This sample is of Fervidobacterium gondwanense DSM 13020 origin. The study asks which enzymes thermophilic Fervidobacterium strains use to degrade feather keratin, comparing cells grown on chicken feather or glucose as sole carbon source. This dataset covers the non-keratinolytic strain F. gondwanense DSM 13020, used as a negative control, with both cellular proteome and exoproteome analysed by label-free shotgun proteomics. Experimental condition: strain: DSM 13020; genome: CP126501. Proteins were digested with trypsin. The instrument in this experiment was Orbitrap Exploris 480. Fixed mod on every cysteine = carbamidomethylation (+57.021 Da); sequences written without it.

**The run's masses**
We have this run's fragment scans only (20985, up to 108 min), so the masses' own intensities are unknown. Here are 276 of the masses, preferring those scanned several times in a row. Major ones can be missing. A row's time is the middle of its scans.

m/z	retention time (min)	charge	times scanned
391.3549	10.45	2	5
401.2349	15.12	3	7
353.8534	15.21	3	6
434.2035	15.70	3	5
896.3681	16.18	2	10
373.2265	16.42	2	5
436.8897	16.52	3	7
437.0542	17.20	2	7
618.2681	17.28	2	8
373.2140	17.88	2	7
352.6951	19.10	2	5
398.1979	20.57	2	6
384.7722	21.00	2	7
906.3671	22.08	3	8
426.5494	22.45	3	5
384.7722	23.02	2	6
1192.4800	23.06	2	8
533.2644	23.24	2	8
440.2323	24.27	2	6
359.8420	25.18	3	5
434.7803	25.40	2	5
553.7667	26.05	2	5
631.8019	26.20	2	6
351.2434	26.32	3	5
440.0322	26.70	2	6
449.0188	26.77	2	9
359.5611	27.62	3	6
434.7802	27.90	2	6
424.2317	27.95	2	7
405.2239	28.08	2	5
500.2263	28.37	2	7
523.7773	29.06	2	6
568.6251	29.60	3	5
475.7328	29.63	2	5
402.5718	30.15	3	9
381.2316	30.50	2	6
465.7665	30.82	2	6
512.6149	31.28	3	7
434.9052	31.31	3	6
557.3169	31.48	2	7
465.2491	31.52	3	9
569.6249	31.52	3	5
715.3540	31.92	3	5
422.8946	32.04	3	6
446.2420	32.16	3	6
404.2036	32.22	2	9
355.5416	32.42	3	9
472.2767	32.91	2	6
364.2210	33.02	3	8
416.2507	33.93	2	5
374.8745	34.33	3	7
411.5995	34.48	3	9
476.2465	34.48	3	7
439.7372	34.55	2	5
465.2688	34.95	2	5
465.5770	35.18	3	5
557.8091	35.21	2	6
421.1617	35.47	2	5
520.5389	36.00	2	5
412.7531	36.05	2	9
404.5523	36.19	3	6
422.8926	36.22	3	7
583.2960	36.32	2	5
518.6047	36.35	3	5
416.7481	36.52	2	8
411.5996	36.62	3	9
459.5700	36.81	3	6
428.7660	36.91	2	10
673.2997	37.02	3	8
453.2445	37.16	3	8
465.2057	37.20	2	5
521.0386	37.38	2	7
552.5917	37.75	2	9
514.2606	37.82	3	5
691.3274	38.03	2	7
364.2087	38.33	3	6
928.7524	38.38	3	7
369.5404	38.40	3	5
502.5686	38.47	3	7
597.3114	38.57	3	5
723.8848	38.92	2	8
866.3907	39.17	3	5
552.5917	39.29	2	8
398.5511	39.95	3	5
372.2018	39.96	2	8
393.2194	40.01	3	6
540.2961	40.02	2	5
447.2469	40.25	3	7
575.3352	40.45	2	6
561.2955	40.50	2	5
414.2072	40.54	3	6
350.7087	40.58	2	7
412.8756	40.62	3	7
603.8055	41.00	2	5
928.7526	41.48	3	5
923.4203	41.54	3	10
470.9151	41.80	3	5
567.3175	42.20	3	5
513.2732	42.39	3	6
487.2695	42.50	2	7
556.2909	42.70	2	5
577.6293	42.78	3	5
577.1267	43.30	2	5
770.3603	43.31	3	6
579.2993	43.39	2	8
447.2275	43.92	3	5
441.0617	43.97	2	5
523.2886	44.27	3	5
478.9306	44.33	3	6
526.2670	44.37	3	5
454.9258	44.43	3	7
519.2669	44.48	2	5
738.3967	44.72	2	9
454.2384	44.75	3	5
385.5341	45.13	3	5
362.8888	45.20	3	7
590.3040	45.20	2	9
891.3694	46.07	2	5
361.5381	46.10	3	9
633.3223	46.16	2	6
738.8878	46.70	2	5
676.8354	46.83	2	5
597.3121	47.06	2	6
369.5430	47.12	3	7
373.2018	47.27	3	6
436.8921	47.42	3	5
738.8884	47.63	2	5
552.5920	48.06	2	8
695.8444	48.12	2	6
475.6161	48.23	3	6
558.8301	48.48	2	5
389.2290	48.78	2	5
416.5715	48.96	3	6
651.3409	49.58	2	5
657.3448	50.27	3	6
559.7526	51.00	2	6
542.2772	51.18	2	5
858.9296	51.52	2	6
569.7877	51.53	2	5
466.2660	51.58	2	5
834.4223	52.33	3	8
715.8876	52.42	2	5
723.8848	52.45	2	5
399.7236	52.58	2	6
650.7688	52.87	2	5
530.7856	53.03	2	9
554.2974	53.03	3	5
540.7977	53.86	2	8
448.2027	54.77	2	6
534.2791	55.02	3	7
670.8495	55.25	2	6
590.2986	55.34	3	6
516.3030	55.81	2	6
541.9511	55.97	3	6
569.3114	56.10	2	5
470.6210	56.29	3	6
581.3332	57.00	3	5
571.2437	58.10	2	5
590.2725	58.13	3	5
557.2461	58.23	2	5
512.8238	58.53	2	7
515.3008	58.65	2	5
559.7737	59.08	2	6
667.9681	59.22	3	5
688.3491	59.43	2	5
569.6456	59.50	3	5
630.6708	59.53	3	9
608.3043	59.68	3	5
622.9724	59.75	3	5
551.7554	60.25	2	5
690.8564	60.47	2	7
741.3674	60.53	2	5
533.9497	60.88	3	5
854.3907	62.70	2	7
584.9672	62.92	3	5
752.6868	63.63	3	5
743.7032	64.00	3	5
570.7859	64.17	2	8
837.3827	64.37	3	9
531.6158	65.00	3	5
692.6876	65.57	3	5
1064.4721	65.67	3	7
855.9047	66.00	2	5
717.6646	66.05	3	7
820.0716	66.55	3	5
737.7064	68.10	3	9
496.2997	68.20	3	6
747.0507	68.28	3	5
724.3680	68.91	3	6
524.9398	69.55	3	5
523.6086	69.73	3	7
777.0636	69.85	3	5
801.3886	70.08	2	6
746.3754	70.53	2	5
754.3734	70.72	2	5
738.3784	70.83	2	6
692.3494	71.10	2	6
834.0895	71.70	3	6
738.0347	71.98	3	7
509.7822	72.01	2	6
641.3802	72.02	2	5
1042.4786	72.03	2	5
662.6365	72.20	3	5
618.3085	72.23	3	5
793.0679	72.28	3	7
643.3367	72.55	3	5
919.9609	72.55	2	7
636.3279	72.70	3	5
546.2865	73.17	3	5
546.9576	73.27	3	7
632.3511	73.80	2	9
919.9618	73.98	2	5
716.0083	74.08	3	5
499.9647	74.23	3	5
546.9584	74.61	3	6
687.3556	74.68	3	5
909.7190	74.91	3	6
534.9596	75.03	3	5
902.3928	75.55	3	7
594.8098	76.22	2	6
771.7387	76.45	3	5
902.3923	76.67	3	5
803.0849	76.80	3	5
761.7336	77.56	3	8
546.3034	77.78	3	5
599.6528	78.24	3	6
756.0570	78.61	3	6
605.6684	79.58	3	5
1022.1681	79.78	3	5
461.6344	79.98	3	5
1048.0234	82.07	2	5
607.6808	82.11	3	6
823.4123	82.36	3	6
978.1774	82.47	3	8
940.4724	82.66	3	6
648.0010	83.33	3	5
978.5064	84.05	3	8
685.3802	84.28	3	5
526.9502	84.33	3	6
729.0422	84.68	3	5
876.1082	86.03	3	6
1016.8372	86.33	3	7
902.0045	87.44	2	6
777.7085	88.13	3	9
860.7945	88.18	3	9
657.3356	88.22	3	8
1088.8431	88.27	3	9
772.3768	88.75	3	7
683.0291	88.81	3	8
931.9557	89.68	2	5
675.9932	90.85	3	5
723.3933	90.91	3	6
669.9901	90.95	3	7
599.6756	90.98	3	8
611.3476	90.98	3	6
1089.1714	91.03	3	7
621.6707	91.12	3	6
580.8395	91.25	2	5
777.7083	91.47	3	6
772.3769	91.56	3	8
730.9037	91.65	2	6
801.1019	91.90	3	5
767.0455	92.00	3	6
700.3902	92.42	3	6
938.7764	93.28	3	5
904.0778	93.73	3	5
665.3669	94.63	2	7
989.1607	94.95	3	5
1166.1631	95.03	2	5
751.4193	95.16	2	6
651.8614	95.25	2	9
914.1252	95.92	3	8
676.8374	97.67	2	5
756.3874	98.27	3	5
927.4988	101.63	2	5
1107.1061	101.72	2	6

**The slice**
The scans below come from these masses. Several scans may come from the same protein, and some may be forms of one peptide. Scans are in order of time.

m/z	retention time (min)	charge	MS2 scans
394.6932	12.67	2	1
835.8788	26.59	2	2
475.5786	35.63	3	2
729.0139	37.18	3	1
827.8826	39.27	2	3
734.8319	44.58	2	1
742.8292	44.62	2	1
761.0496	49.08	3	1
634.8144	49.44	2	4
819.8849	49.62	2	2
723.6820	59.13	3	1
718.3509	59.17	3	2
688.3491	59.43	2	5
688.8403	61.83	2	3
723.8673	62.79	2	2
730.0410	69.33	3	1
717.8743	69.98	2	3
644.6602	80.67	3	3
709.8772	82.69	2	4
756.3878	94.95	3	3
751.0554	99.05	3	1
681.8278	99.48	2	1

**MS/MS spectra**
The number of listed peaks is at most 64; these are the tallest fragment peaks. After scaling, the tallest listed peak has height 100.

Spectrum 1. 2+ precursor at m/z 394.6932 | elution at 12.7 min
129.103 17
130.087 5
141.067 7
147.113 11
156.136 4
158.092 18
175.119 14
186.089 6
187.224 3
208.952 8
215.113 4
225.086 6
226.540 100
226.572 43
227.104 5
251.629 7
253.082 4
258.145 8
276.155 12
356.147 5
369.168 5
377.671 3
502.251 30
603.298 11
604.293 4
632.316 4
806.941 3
Proposed sequence: NATPEEK
Confidence: 0.95
Protein: Carbohydrate ABC transporter substrate-binding protein, CUT1 family (SAMN02745226_00049, A0A1M7RR52)
Assignments:
502.251  y4
158.092  a2
129.103  y1-18
276.155  y2
603.298  y5
147.113  y1
258.145  y2-18
251.629  y4(2+)
186.089  b2
356.147  PEE internal
130.087  y1-17

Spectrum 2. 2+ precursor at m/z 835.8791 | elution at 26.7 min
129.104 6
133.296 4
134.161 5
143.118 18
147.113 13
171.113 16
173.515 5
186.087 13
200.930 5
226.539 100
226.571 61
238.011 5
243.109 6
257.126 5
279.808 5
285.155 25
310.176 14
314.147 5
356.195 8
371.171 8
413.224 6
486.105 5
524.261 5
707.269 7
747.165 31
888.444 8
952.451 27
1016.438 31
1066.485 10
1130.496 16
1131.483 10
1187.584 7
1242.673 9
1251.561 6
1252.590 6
Proposed sequence: AVNAGQNPTM(+15.99)M(+15.99)DVYK
Confidence: 0.99
Protein: Carbohydrate ABC transporter substrate-binding protein, CUT1 family (SAMN02745226_00049, A0A1M7RR52)
Assignments:
1016.438  y8
952.451  y8-64
285.155  b3
143.118  a2
1130.496  y9
171.113  b2
310.176  y2
147.113  y1
1066.485  y9-64
371.171  NAGQ internal
356.195  b4
1251.561  y11-64
129.104  y1-18
243.109  NAG internal
257.126  AGQ internal

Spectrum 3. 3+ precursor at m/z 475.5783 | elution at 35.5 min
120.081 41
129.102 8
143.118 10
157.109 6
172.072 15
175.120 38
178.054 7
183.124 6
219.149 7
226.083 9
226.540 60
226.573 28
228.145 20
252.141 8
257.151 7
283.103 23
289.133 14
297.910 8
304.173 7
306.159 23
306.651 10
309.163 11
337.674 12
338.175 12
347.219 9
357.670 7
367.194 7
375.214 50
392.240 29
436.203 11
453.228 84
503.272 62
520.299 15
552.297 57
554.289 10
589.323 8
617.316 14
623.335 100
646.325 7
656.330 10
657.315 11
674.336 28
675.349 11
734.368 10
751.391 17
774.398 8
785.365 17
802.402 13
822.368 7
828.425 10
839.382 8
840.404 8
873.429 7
Proposed sequence: RAFQNGQAVFMR
Confidence: 0.99
Protein: Carbohydrate ABC transporter substrate-binding protein, CUT1 family (SAMN02745226_00049, A0A1M7RR52)
Assignments:
623.335  y5
453.228  y3
503.272  b4
552.297  y4
375.214  b3
120.081  immonium F
175.120  y1
674.336  b6
306.159  y2
228.145  b2
785.365  b7-17
751.391  y6
172.072  NG internal
617.316  b5
289.133  y2-17
802.402  b7
337.674  b6(2+)
309.163  b5(2+)
657.315  b6-17
436.203  y3-17
656.330  b6-18
734.368  y6-17
347.219  a3
252.141  b4(2+)
774.398  a7
589.323  a5
873.429  b8
157.109  y1-18

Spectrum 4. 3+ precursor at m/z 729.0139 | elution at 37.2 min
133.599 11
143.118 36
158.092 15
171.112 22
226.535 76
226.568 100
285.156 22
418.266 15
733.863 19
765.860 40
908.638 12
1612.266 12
Proposed sequence: AVNAGQNPTM(+15.99)M(+15.99)DVYKDASLK
Confidence: 0.60
Protein: Carbohydrate ABC transporter substrate-binding protein, CUT1 family (SAMN02745226_00049, A0A1M7RR52), if the peptide is right
Assignments:
765.860  y13(2+)
143.118  a2
285.156  b3
171.112  b2
733.863  y13-64(2+)
418.266  y4

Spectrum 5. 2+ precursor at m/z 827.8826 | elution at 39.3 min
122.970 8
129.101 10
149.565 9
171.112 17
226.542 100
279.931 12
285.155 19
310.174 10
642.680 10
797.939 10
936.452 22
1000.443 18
Proposed sequence: AVNAGQNPTMM(+15.99)DVYK
Confidence: 0.45
Lower-ranked matches: AVNAGQNPTM(+15.99)MDVYK - 0.45
Protein: Carbohydrate ABC transporter substrate-binding protein, CUT1 family (SAMN02745226_00049, A0A1M7RR52)
Assignments (best match):
936.452  y8-64
285.155  b3
1000.443  y8
171.112  b2
310.174  y2
129.101  y1-18

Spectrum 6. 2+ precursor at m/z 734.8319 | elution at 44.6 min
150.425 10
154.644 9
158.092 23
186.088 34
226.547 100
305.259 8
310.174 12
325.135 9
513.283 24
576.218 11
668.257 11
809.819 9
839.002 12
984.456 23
Proposed sequence: NAGQNPTMMDVYK
Confidence: 0.90
Protein: Carbohydrate ABC transporter substrate-binding protein, CUT1 family (SAMN02745226_00049, A0A1M7RR52)
Assignments:
186.088  b2
158.092  a2
984.456  y8
310.174  y2
576.218  PTMMD internal

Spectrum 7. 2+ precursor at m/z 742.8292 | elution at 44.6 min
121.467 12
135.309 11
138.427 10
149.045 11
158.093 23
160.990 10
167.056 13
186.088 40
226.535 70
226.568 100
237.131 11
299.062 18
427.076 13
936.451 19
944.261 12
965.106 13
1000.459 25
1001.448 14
Proposed sequence: NAGQNPTMM(+15.99)DVYK
Confidence: 0.30
Lower-ranked matches: NAGQNPTM(+15.99)MDVYK - 0.30
Protein: Carbohydrate ABC transporter substrate-binding protein, CUT1 family (SAMN02745226_00049, A0A1M7RR52), if the peptide is right
Assignments (best match):
186.088  b2
1000.459  y8
158.093  a2
936.451  y8-64

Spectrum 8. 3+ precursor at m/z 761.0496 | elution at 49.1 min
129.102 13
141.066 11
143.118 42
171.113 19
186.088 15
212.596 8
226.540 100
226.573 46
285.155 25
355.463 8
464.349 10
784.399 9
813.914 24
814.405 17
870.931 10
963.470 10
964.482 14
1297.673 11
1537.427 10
Proposed sequence: AVNAGQNPTMMDVYKDASLKK
Confidence: 0.90
Protein: Carbohydrate ABC transporter substrate-binding protein, CUT1 family (SAMN02745226_00049, A0A1M7RR52)
Assignments:
143.118  a2
285.155  b3
813.914  y14(2+)
171.113  b2
129.102  y1-18
1297.673  y11
963.470  y17(2+)
870.931  y15(2+)

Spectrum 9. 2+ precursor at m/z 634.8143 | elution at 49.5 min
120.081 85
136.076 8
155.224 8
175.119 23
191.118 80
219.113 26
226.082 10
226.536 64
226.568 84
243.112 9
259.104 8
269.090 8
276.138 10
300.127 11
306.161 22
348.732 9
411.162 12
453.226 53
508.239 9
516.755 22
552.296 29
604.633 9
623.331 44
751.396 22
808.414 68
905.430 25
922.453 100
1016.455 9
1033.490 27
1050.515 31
Compared with scan 3, this peptide measures about 156.10 Da lighter. The peaks in common include that scan's y1, y2, y3, y4, y5 and y6. Moved by the same mass: scan 3's b3 to 219.113 (b2 here).
Proposed sequence: AFQNGQAVFMR
Confidence: 0.99
Protein: Carbohydrate ABC transporter substrate-binding protein, CUT1 family (SAMN02745226_00049, A0A1M7RR52)
Assignments:
922.453  y8
120.081  immonium F
191.118  a2
808.414  y7
453.226  y3
623.331  y5
1050.515  y9
552.296  y4
1033.490  y9-17
219.113  b2
905.430  y8-17
175.119  y1
751.396  y6
306.161  y2

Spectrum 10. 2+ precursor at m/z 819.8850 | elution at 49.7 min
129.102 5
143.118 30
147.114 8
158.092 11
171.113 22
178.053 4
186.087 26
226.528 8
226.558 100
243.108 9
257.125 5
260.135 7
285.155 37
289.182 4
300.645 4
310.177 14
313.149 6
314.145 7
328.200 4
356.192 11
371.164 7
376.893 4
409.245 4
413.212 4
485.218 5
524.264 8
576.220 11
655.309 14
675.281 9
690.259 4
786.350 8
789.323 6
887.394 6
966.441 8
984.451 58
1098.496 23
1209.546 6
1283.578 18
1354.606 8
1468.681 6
Compared with scan 2, this peptide measures about 31.99 Da lighter. Shared peaks include scan 2's b2, b3, b4, y1 and y2. Moved by the same mass: scan 2's y9 to 1098.496.
Proposed sequence: AVNAGQNPTMMDVYK
Confidence: 0.99
Protein: Carbohydrate ABC transporter substrate-binding protein, CUT1 family (SAMN02745226_00049, A0A1M7RR52)
Assignments:
984.451  b10
285.155  b3
143.118  a2
186.087  NA internal
1098.496  y9
171.113  b2
1283.578  y11
310.177  y2
655.309  b7
158.092  NA-28 internal
356.192  b4
243.108  QN internal
675.281  PTMMDV internal
1354.606  y12
966.441  b10-18
524.264  y4
147.114  y1
786.350  y6
371.164  NAGQ internal
1468.681  y13
1209.546  y10-17
313.149  NPT internal
887.394  y7
129.102  y1-18
257.125  AGQ internal
413.212  b5
409.245  y3
328.200  a4

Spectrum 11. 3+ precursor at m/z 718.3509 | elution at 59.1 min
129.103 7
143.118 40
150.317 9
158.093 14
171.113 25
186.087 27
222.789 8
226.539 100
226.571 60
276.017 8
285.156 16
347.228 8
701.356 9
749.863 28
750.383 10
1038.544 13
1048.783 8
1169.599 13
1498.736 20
Against scan 8, the neutral mass is about 128.10 Da lighter. Shared peaks include scan 8's b2 and b3. Shifted by that mass, divided by the ion's charge: that scan's y11 to 1169.599 (y10 here), y14(2+) to 749.863 (y13(2+) here).
Proposed sequence: AVNAGQNPTMMDVYKDASLK
Confidence: 0.90
Protein: Carbohydrate ABC transporter substrate-binding protein, CUT1 family (SAMN02745226_00049, A0A1M7RR52)
Assignments:
143.118  a2
749.863  y13(2+)
171.113  b2
1498.736  y13
285.156  b3
1038.544  y9
1169.599  y10
347.228  y3
129.103  y1-18

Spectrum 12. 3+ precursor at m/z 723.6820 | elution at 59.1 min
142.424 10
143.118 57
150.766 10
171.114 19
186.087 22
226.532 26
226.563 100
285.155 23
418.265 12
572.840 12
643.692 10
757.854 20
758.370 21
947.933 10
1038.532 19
Proposed sequence: AVNAGQNPTMM(+15.99)DVYKDASLK
Confidence: 0.45
Lower-ranked matches: AVNAGQNPTM(+15.99)MDVYKDASLK - 0.45
Protein: Carbohydrate ABC transporter substrate-binding protein, CUT1 family (SAMN02745226_00049, A0A1M7RR52)
Assignments (best match):
143.118  a2
285.155  b3
186.087  NA internal
757.854  y13(2+)
1038.532  y9
171.114  b2
418.265  y4

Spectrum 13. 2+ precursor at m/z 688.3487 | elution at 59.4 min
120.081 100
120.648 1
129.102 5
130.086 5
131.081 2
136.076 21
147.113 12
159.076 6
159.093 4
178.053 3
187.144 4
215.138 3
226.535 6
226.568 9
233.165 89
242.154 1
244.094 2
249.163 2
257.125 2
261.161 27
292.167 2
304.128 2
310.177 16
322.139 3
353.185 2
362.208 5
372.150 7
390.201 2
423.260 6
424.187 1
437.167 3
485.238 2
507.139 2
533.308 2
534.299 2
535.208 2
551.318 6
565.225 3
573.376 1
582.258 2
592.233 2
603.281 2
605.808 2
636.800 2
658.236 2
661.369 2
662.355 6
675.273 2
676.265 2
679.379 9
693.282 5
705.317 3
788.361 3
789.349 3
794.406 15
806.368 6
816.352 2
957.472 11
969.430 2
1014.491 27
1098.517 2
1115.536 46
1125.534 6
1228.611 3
Proposed sequence: FLTGYDQQLYK
Confidence: 0.99
Protein: Carbohydrate ABC transporter substrate-binding protein, CUT1 family (SAMN02745226_00049, A0A1M7RR52)
Assignments:
120.081  immonium F
233.165  a2
1115.536  y9
1014.491  y8
261.161  b2
136.076  immonium Y
310.177  y2
794.406  y6
147.113  y1
957.472  y7
679.379  y5
372.150  DQQ internal
662.355  y5-17
159.076  TG internal
423.260  y3
551.318  y4
130.086  y1-17
129.102  y1-18
362.208  b3
187.144  LT-28 internal
437.167  TGYD internal
215.138  LT internal
322.139  TGY internal
1228.611  y10
131.081  TG-28 internal
534.299  y4-17
605.808  y10-18(2+)
1098.517  y9-17
244.094  DQ internal
485.238  DQQL internal
257.125  QQ internal
292.167  y2-18
533.308  y4-18
304.128  TGY-18 internal

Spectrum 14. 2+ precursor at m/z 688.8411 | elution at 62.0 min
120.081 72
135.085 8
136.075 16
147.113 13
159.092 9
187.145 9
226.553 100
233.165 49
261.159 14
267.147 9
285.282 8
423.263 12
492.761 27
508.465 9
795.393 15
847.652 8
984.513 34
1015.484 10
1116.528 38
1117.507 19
Relative to scan 13, this peptide measures about 0.98 Da heavier. The peaks in common include scan 13's b2, y1 and y3. Moved by the same mass: that scan's y6 to 795.393, y8 to 1015.484, y9 to 1116.528.
Proposed sequence: FLTGYDQQ(+0.98)LYK
Confidence: 0.50
Lower-ranked matches: FLTGYDQ(+0.98)QLYK - 0.45
Protein: Carbohydrate ABC transporter substrate-binding protein, CUT1 family (SAMN02745226_00049, A0A1M7RR52)
Assignments (best match):
120.081  immonium F
233.165  a2
1116.528  y9
136.075  immonium Y
795.393  y6
261.159  b2
147.113  y1
423.263  y3
1015.484  y8

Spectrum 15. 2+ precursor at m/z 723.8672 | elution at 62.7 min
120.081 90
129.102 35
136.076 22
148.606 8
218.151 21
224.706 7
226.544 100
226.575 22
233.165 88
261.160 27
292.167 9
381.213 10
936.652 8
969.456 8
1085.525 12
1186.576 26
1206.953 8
Compared with scan 13, the neutral mass is about 71.04 Da heavier. Shared peaks include that scan's b2. Moved by the same mass: scan 13's y1 to 218.151 (y2 here), y2 to 381.213 (y3 here), y8 to 1085.525 (y9 here), y9 to 1186.576 (y10 here).
Proposed sequence: FLTGYDQQLYKA
Confidence: 0.90
Protein: Carbohydrate ABC transporter substrate-binding protein, CUT1 family (SAMN02745226_00049, A0A1M7RR52)
Assignments:
120.081  immonium F
233.165  a2
261.160  b2
1186.576  y10
136.076  immonium Y
218.151  y2
1085.525  y9
381.213  y3
292.167  YK internal

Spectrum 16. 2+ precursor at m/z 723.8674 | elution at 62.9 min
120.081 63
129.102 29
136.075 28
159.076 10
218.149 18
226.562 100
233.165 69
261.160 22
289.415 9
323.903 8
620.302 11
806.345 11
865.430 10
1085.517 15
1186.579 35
The same precursor as scan 15 and at about the same time. The peaks in common include that scan's b2, y2, y9 and y10.
Proposed sequence: FLTGYDQQLYKA
Confidence: 0.90
Protein: Carbohydrate ABC transporter substrate-binding protein, CUT1 family (SAMN02745226_00049, A0A1M7RR52)
Assignments:
233.165  a2
120.081  immonium F
1186.579  y10
136.075  immonium Y
261.160  b2
218.149  y2
1085.517  y9
159.076  TG internal
865.430  y7

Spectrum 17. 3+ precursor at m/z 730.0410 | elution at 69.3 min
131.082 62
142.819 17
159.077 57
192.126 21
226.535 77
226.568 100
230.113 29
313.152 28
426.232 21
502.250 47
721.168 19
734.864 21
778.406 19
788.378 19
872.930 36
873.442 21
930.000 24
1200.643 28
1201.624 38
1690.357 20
Proposed sequence: SAATLGGWMLGINKNATPEEK
Confidence: 0.90
Protein: Carbohydrate ABC transporter substrate-binding protein, CUT1 family (SAMN02745226_00049, A0A1M7RR52)
Assignments:
131.082  a2
159.077  b2
502.250  y4
872.930  y16(2+)
230.113  b3
313.152  b4-18
426.232  b5-18
788.378  y7

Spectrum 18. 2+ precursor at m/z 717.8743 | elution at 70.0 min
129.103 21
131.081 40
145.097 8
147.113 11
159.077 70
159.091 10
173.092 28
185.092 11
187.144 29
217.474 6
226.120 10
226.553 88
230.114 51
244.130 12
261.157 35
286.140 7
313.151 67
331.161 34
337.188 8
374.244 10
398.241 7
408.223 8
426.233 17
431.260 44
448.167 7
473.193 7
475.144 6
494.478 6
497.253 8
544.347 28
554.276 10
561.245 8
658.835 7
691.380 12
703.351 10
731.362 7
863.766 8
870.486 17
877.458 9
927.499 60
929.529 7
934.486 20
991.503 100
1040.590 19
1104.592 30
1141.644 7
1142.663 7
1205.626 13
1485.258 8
Proposed sequence: SAATLGGWM(+15.99)LGINK
Confidence: 0.99
Protein: Carbohydrate ABC transporter substrate-binding protein, CUT1 family (SAMN02745226_00049, A0A1M7RR52)
Assignments:
991.503  y9
159.077  b2
313.151  b4-18
230.114  b3
431.260  y4
131.081  a2
261.157  y2
331.161  b4
1104.592  y10
173.092  AT internal
544.347  y5
129.103  y1-18
934.486  y8
1040.590  y10-64
870.486  y8-64
426.233  b5-18
1205.626  y11
691.380  y6
244.130  y2-17
147.113  y1
159.091  immonium W
374.244  y3
877.458  y7
145.097  AT-28 internal
1141.644  y11-64
448.167  GGWM(+15.99) internal
398.241  LGIN internal

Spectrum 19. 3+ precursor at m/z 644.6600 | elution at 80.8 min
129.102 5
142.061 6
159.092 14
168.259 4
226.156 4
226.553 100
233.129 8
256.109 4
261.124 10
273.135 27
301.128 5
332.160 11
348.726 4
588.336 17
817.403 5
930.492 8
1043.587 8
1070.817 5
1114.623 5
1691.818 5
Proposed sequence: NWPYAWALLNDPKESK
Confidence: 0.90
Protein: Carbohydrate ABC transporter substrate-binding protein, CUT1 family (SAMN02745226_00049, A0A1M7RR52)
Assignments:
273.135  a2
588.336  y5
159.092  immonium W
332.160  PYA internal
1043.587  y9
930.492  y8
301.128  b2
129.102  y1-18
817.403  y7
1114.623  y10

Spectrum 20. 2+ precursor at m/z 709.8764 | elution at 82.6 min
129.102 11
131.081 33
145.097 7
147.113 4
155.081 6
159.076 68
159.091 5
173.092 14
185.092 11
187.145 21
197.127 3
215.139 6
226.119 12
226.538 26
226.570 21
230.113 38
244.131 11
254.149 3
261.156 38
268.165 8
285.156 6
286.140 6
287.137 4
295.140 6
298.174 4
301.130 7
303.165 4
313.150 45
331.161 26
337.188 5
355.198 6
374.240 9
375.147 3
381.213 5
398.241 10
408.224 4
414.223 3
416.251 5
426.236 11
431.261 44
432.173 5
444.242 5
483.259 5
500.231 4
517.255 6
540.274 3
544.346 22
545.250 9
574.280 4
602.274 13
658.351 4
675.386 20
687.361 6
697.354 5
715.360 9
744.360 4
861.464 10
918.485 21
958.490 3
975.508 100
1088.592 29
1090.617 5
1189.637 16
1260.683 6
Against scan 18, the neutral mass is about 16.00 Da lighter. Recurring here: scan 18's b2, b3, b4, y1, y2, y3, y4 and y5. Shifted by that mass: scan 18's y6 to 675.386, y7 to 861.464, y8 to 918.485, y9 to 975.508, y10 to 1088.592.
Proposed sequence: SAATLGGWMLGINK
Confidence: 0.99
Protein: Carbohydrate ABC transporter substrate-binding protein, CUT1 family (SAMN02745226_00049, A0A1M7RR52)
Assignments:
975.508  y9
159.076  b2
313.150  b4-18
431.261  y4
261.156  y2
230.113  b3
131.081  a2
1088.592  y10
331.161  b4
544.346  y5
918.485  y8
187.145  TL-28 internal
675.386  y6
1189.637  y11
173.092  AT internal
129.102  y1-18
426.236  b5-18
244.131  y2-17
861.464  y7
398.241  LGIN internal
374.240  y3
301.130  GGW internal
145.097  AT-28 internal
215.139  TL internal
285.156  GIN internal
1260.683  y12
155.081  AT-18 internal
432.173  GGWM internal
483.259  b6-18
416.251  a5
444.242  b5
159.091  immonium W
147.113  y1
744.360  b8
303.165  a4
375.147  GWM internal
958.490  y9-17
540.274  b7-18
197.127  TL-18 internal

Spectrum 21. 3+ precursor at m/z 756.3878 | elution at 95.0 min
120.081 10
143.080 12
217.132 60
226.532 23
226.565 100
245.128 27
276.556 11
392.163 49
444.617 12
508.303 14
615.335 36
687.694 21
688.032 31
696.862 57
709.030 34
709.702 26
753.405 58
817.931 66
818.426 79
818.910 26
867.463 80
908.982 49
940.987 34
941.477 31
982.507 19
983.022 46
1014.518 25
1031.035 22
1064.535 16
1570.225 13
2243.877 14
Proposed sequence: AAPFM(+15.99)VELYGMFINAAPRPR
Confidence: 0.90
Protein: Carbohydrate ABC transporter substrate-binding protein, CUT1 family (SAMN02745226_00049, A0A1M7RR52)
Assignments:
867.463  y15(2+)
818.426  y14(2+) M+1
817.931  y14(2+)
753.405  y13(2+)
696.862  y12(2+)
908.982  y16-64(2+)
392.163  PFM(+15.99) internal
615.335  y11(2+)
709.030  y18(3+)
940.987  y16(2+)
1014.518  y17(2+)
508.303  y4-17
143.080  b2
120.081  immonium F

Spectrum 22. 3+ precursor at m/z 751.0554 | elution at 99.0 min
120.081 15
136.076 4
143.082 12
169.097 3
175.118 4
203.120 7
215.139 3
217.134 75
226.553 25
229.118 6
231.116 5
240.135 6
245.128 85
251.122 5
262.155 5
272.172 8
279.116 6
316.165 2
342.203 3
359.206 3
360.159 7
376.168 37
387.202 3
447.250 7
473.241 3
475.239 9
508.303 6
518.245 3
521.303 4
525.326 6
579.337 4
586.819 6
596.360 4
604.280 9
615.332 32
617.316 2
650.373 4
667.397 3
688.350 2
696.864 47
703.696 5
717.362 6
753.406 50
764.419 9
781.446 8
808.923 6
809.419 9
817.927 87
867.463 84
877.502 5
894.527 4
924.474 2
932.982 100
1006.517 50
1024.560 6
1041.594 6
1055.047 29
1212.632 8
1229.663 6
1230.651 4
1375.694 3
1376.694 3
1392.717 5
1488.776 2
Relative to scan 21, the neutral mass is about 16.00 Da lighter. The peaks in common include scan 21's b2, y11(2+), y12(2+), y13(2+), y14(2+) and y15(2+). Moved by the same mass, divided by the ion's charge: scan 21's y16(2+) to 932.982, y17(2+) to 1006.517, y18(3+) to 703.696.
Proposed sequence: AAPFMVELYGMFINAAPRPR
Confidence: 0.99
Protein: Carbohydrate ABC transporter substrate-binding protein, CUT1 family (SAMN02745226_00049, A0A1M7RR52)
Assignments:
932.982  y16(2+)
817.927  y14(2+)
245.128  PF internal
867.463  y15(2+)
217.134  PF-28 internal
753.406  y13(2+)
1006.517  y17(2+)
696.864  y12(2+)
376.168  PFM internal
615.332  y11(2+)
1055.047  y18(2+)
120.081  immonium F
143.082  b2
809.419  y14-17(2+)
604.280  PFMVE internal
475.239  PFMV internal
764.419  y7-17
272.172  y2
781.446  y7
1212.632  y11-17
203.120  MV-28 internal
360.159  MVE internal
240.135  b3
229.118  VE internal
279.116  FM internal
717.362  PFMVEL internal
586.819  y10(2+)
1024.560  y9-17
508.303  y4-17
525.326  y4
808.923  y14-18(2+)
1229.663  y11
1041.594  y9
703.696  y18(3+)
231.116  MV internal
877.502  y8-17
251.122  FM-28 internal
1392.717  y12
894.527  y8
136.076  immonium Y
175.118  y1
596.360  y5
650.373  y6-17
521.303  y9(2+)
579.337  y5-17
1376.694  y12-17 M+1
518.245  b5
667.397  y6
1375.694  y12-17
169.097  AP internal
359.206  a4
342.203  VEL internal
387.202  b4
473.241  MVEL internal
316.165  APF internal
924.474  y16-17(2+)
688.350  y12-17(2+)
617.316  b6
1488.776  y13-17

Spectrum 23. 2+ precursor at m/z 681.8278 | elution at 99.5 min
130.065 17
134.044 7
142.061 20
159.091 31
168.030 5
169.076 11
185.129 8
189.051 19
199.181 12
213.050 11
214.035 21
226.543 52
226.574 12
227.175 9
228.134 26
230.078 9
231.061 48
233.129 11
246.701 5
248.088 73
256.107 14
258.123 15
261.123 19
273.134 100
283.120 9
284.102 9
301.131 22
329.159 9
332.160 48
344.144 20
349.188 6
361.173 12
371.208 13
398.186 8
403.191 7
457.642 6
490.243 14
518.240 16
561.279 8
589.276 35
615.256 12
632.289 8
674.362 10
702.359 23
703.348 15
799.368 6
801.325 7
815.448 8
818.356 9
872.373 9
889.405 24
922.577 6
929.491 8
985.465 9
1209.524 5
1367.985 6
Against scan 19, the neutral mass is about 569.32 Da lighter. The peaks in common include that scan's b2. Shifted by that mass: that scan's y7 to 248.088 (y2 here), y8 to 361.173 (y3 here).
Proposed sequence: NWPYAWALLND
Confidence: 0.99
Protein: Carbohydrate ABC transporter substrate-binding protein, CUT1 family (SAMN02745226_00049, A0A1M7RR52)
Assignments:
273.134  a2
248.088  y2
231.061  y2-17
332.160  PYA internal
589.276  PYAWA internal
159.091  immonium W
228.134  LN internal
889.405  b7
702.359  PYAWAL internal
301.131  b2
344.144  y3-17
261.123  PY internal
518.240  WPYA internal
258.123  AW internal
371.208  WAL internal
361.173  y3
615.256  b5-17
199.181  LL-28 internal
233.129  PY-28 internal
283.120  b2-18
230.078  y2-18
227.175  LL internal
818.356  b6
284.102  b2-17
872.373  b7-17
329.159  AWA internal
985.465  b8-17
398.186  b3
185.129  AL internal
632.289  b5
801.325  b6-17
134.044  y1

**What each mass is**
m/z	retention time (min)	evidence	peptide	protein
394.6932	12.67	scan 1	NATPEEK	Carbohydrate ABC transporter substrate-binding protein, CUT1 family (A0A1M7RR52)
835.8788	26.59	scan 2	AVNAGQNPTM(+15.99)M(+15.99)DVYK	Carbohydrate ABC transporter substrate-binding protein, CUT1 family (A0A1M7RR52)
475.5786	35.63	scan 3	RAFQNGQAVFMR	Carbohydrate ABC transporter substrate-binding protein, CUT1 family (A0A1M7RR52)
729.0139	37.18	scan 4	AVNAGQNPTM(+15.99)M(+15.99)DVYKDASLK (uncertain)	Carbohydrate ABC transporter substrate-binding protein, CUT1 family (A0A1M7RR52), if the peptide is right
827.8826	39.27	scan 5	AVNAGQNPTMM(+15.99)DVYK (site uncertain)	Carbohydrate ABC transporter substrate-binding protein, CUT1 family (A0A1M7RR52)
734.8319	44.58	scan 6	NAGQNPTMMDVYK	Carbohydrate ABC transporter substrate-binding protein, CUT1 family (A0A1M7RR52)
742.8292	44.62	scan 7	NAGQNPTMM(+15.99)DVYK (only a guess)	Carbohydrate ABC transporter substrate-binding protein, CUT1 family (A0A1M7RR52), if the peptide is right
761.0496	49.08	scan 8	AVNAGQNPTMMDVYKDASLKK	Carbohydrate ABC transporter substrate-binding protein, CUT1 family (A0A1M7RR52)
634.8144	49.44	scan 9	AFQNGQAVFMR	Carbohydrate ABC transporter substrate-binding protein, CUT1 family (A0A1M7RR52)
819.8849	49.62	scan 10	AVNAGQNPTMMDVYK	Carbohydrate ABC transporter substrate-binding protein, CUT1 family (A0A1M7RR52)
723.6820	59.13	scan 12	AVNAGQNPTMM(+15.99)DVYKDASLK (site uncertain)	Carbohydrate ABC transporter substrate-binding protein, CUT1 family (A0A1M7RR52)
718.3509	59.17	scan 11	AVNAGQNPTMMDVYKDASLK	Carbohydrate ABC transporter substrate-binding protein, CUT1 family (A0A1M7RR52)
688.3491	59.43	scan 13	FLTGYDQQLYK	Carbohydrate ABC transporter substrate-binding protein, CUT1 family (A0A1M7RR52)
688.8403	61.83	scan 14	FLTGYDQQ(+0.98)LYK (site uncertain)	Carbohydrate ABC transporter substrate-binding protein, CUT1 family (A0A1M7RR52)
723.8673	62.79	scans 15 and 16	FLTGYDQQLYKA	Carbohydrate ABC transporter substrate-binding protein, CUT1 family (A0A1M7RR52)
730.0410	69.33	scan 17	SAATLGGWMLGINKNATPEEK	Carbohydrate ABC transporter substrate-binding protein, CUT1 family (A0A1M7RR52)
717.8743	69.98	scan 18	SAATLGGWM(+15.99)LGINK	Carbohydrate ABC transporter substrate-binding protein, CUT1 family (A0A1M7RR52)
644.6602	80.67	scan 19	NWPYAWALLNDPKESK	Carbohydrate ABC transporter substrate-binding protein, CUT1 family (A0A1M7RR52)
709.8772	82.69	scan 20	SAATLGGWMLGINK	Carbohydrate ABC transporter substrate-binding protein, CUT1 family (A0A1M7RR52)
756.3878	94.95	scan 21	AAPFM(+15.99)VELYGMFINAAPRPR	Carbohydrate ABC transporter substrate-binding protein, CUT1 family (A0A1M7RR52)
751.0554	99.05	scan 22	AAPFMVELYGMFINAAPRPR	Carbohydrate ABC transporter substrate-binding protein, CUT1 family (A0A1M7RR52)
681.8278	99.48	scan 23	NWPYAWALLND	Carbohydrate ABC transporter substrate-binding protein, CUT1 family (A0A1M7RR52)

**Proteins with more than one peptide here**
- Scans 1, 2, 3, 5, 6, 8, 9, 10, 11, 12, 13, 14, 15, 16, 17, 18, 19, 20, 21, 22 and 23: 14 peptides of Carbohydrate ABC transporter substrate-binding protein, CUT1 family (SAMN02745226_00049, A0A1M7RR52). These scans cover residues 247-274, 292-312 and 321-372 of its 414 residues. Scans 4 and 7 may belong here too.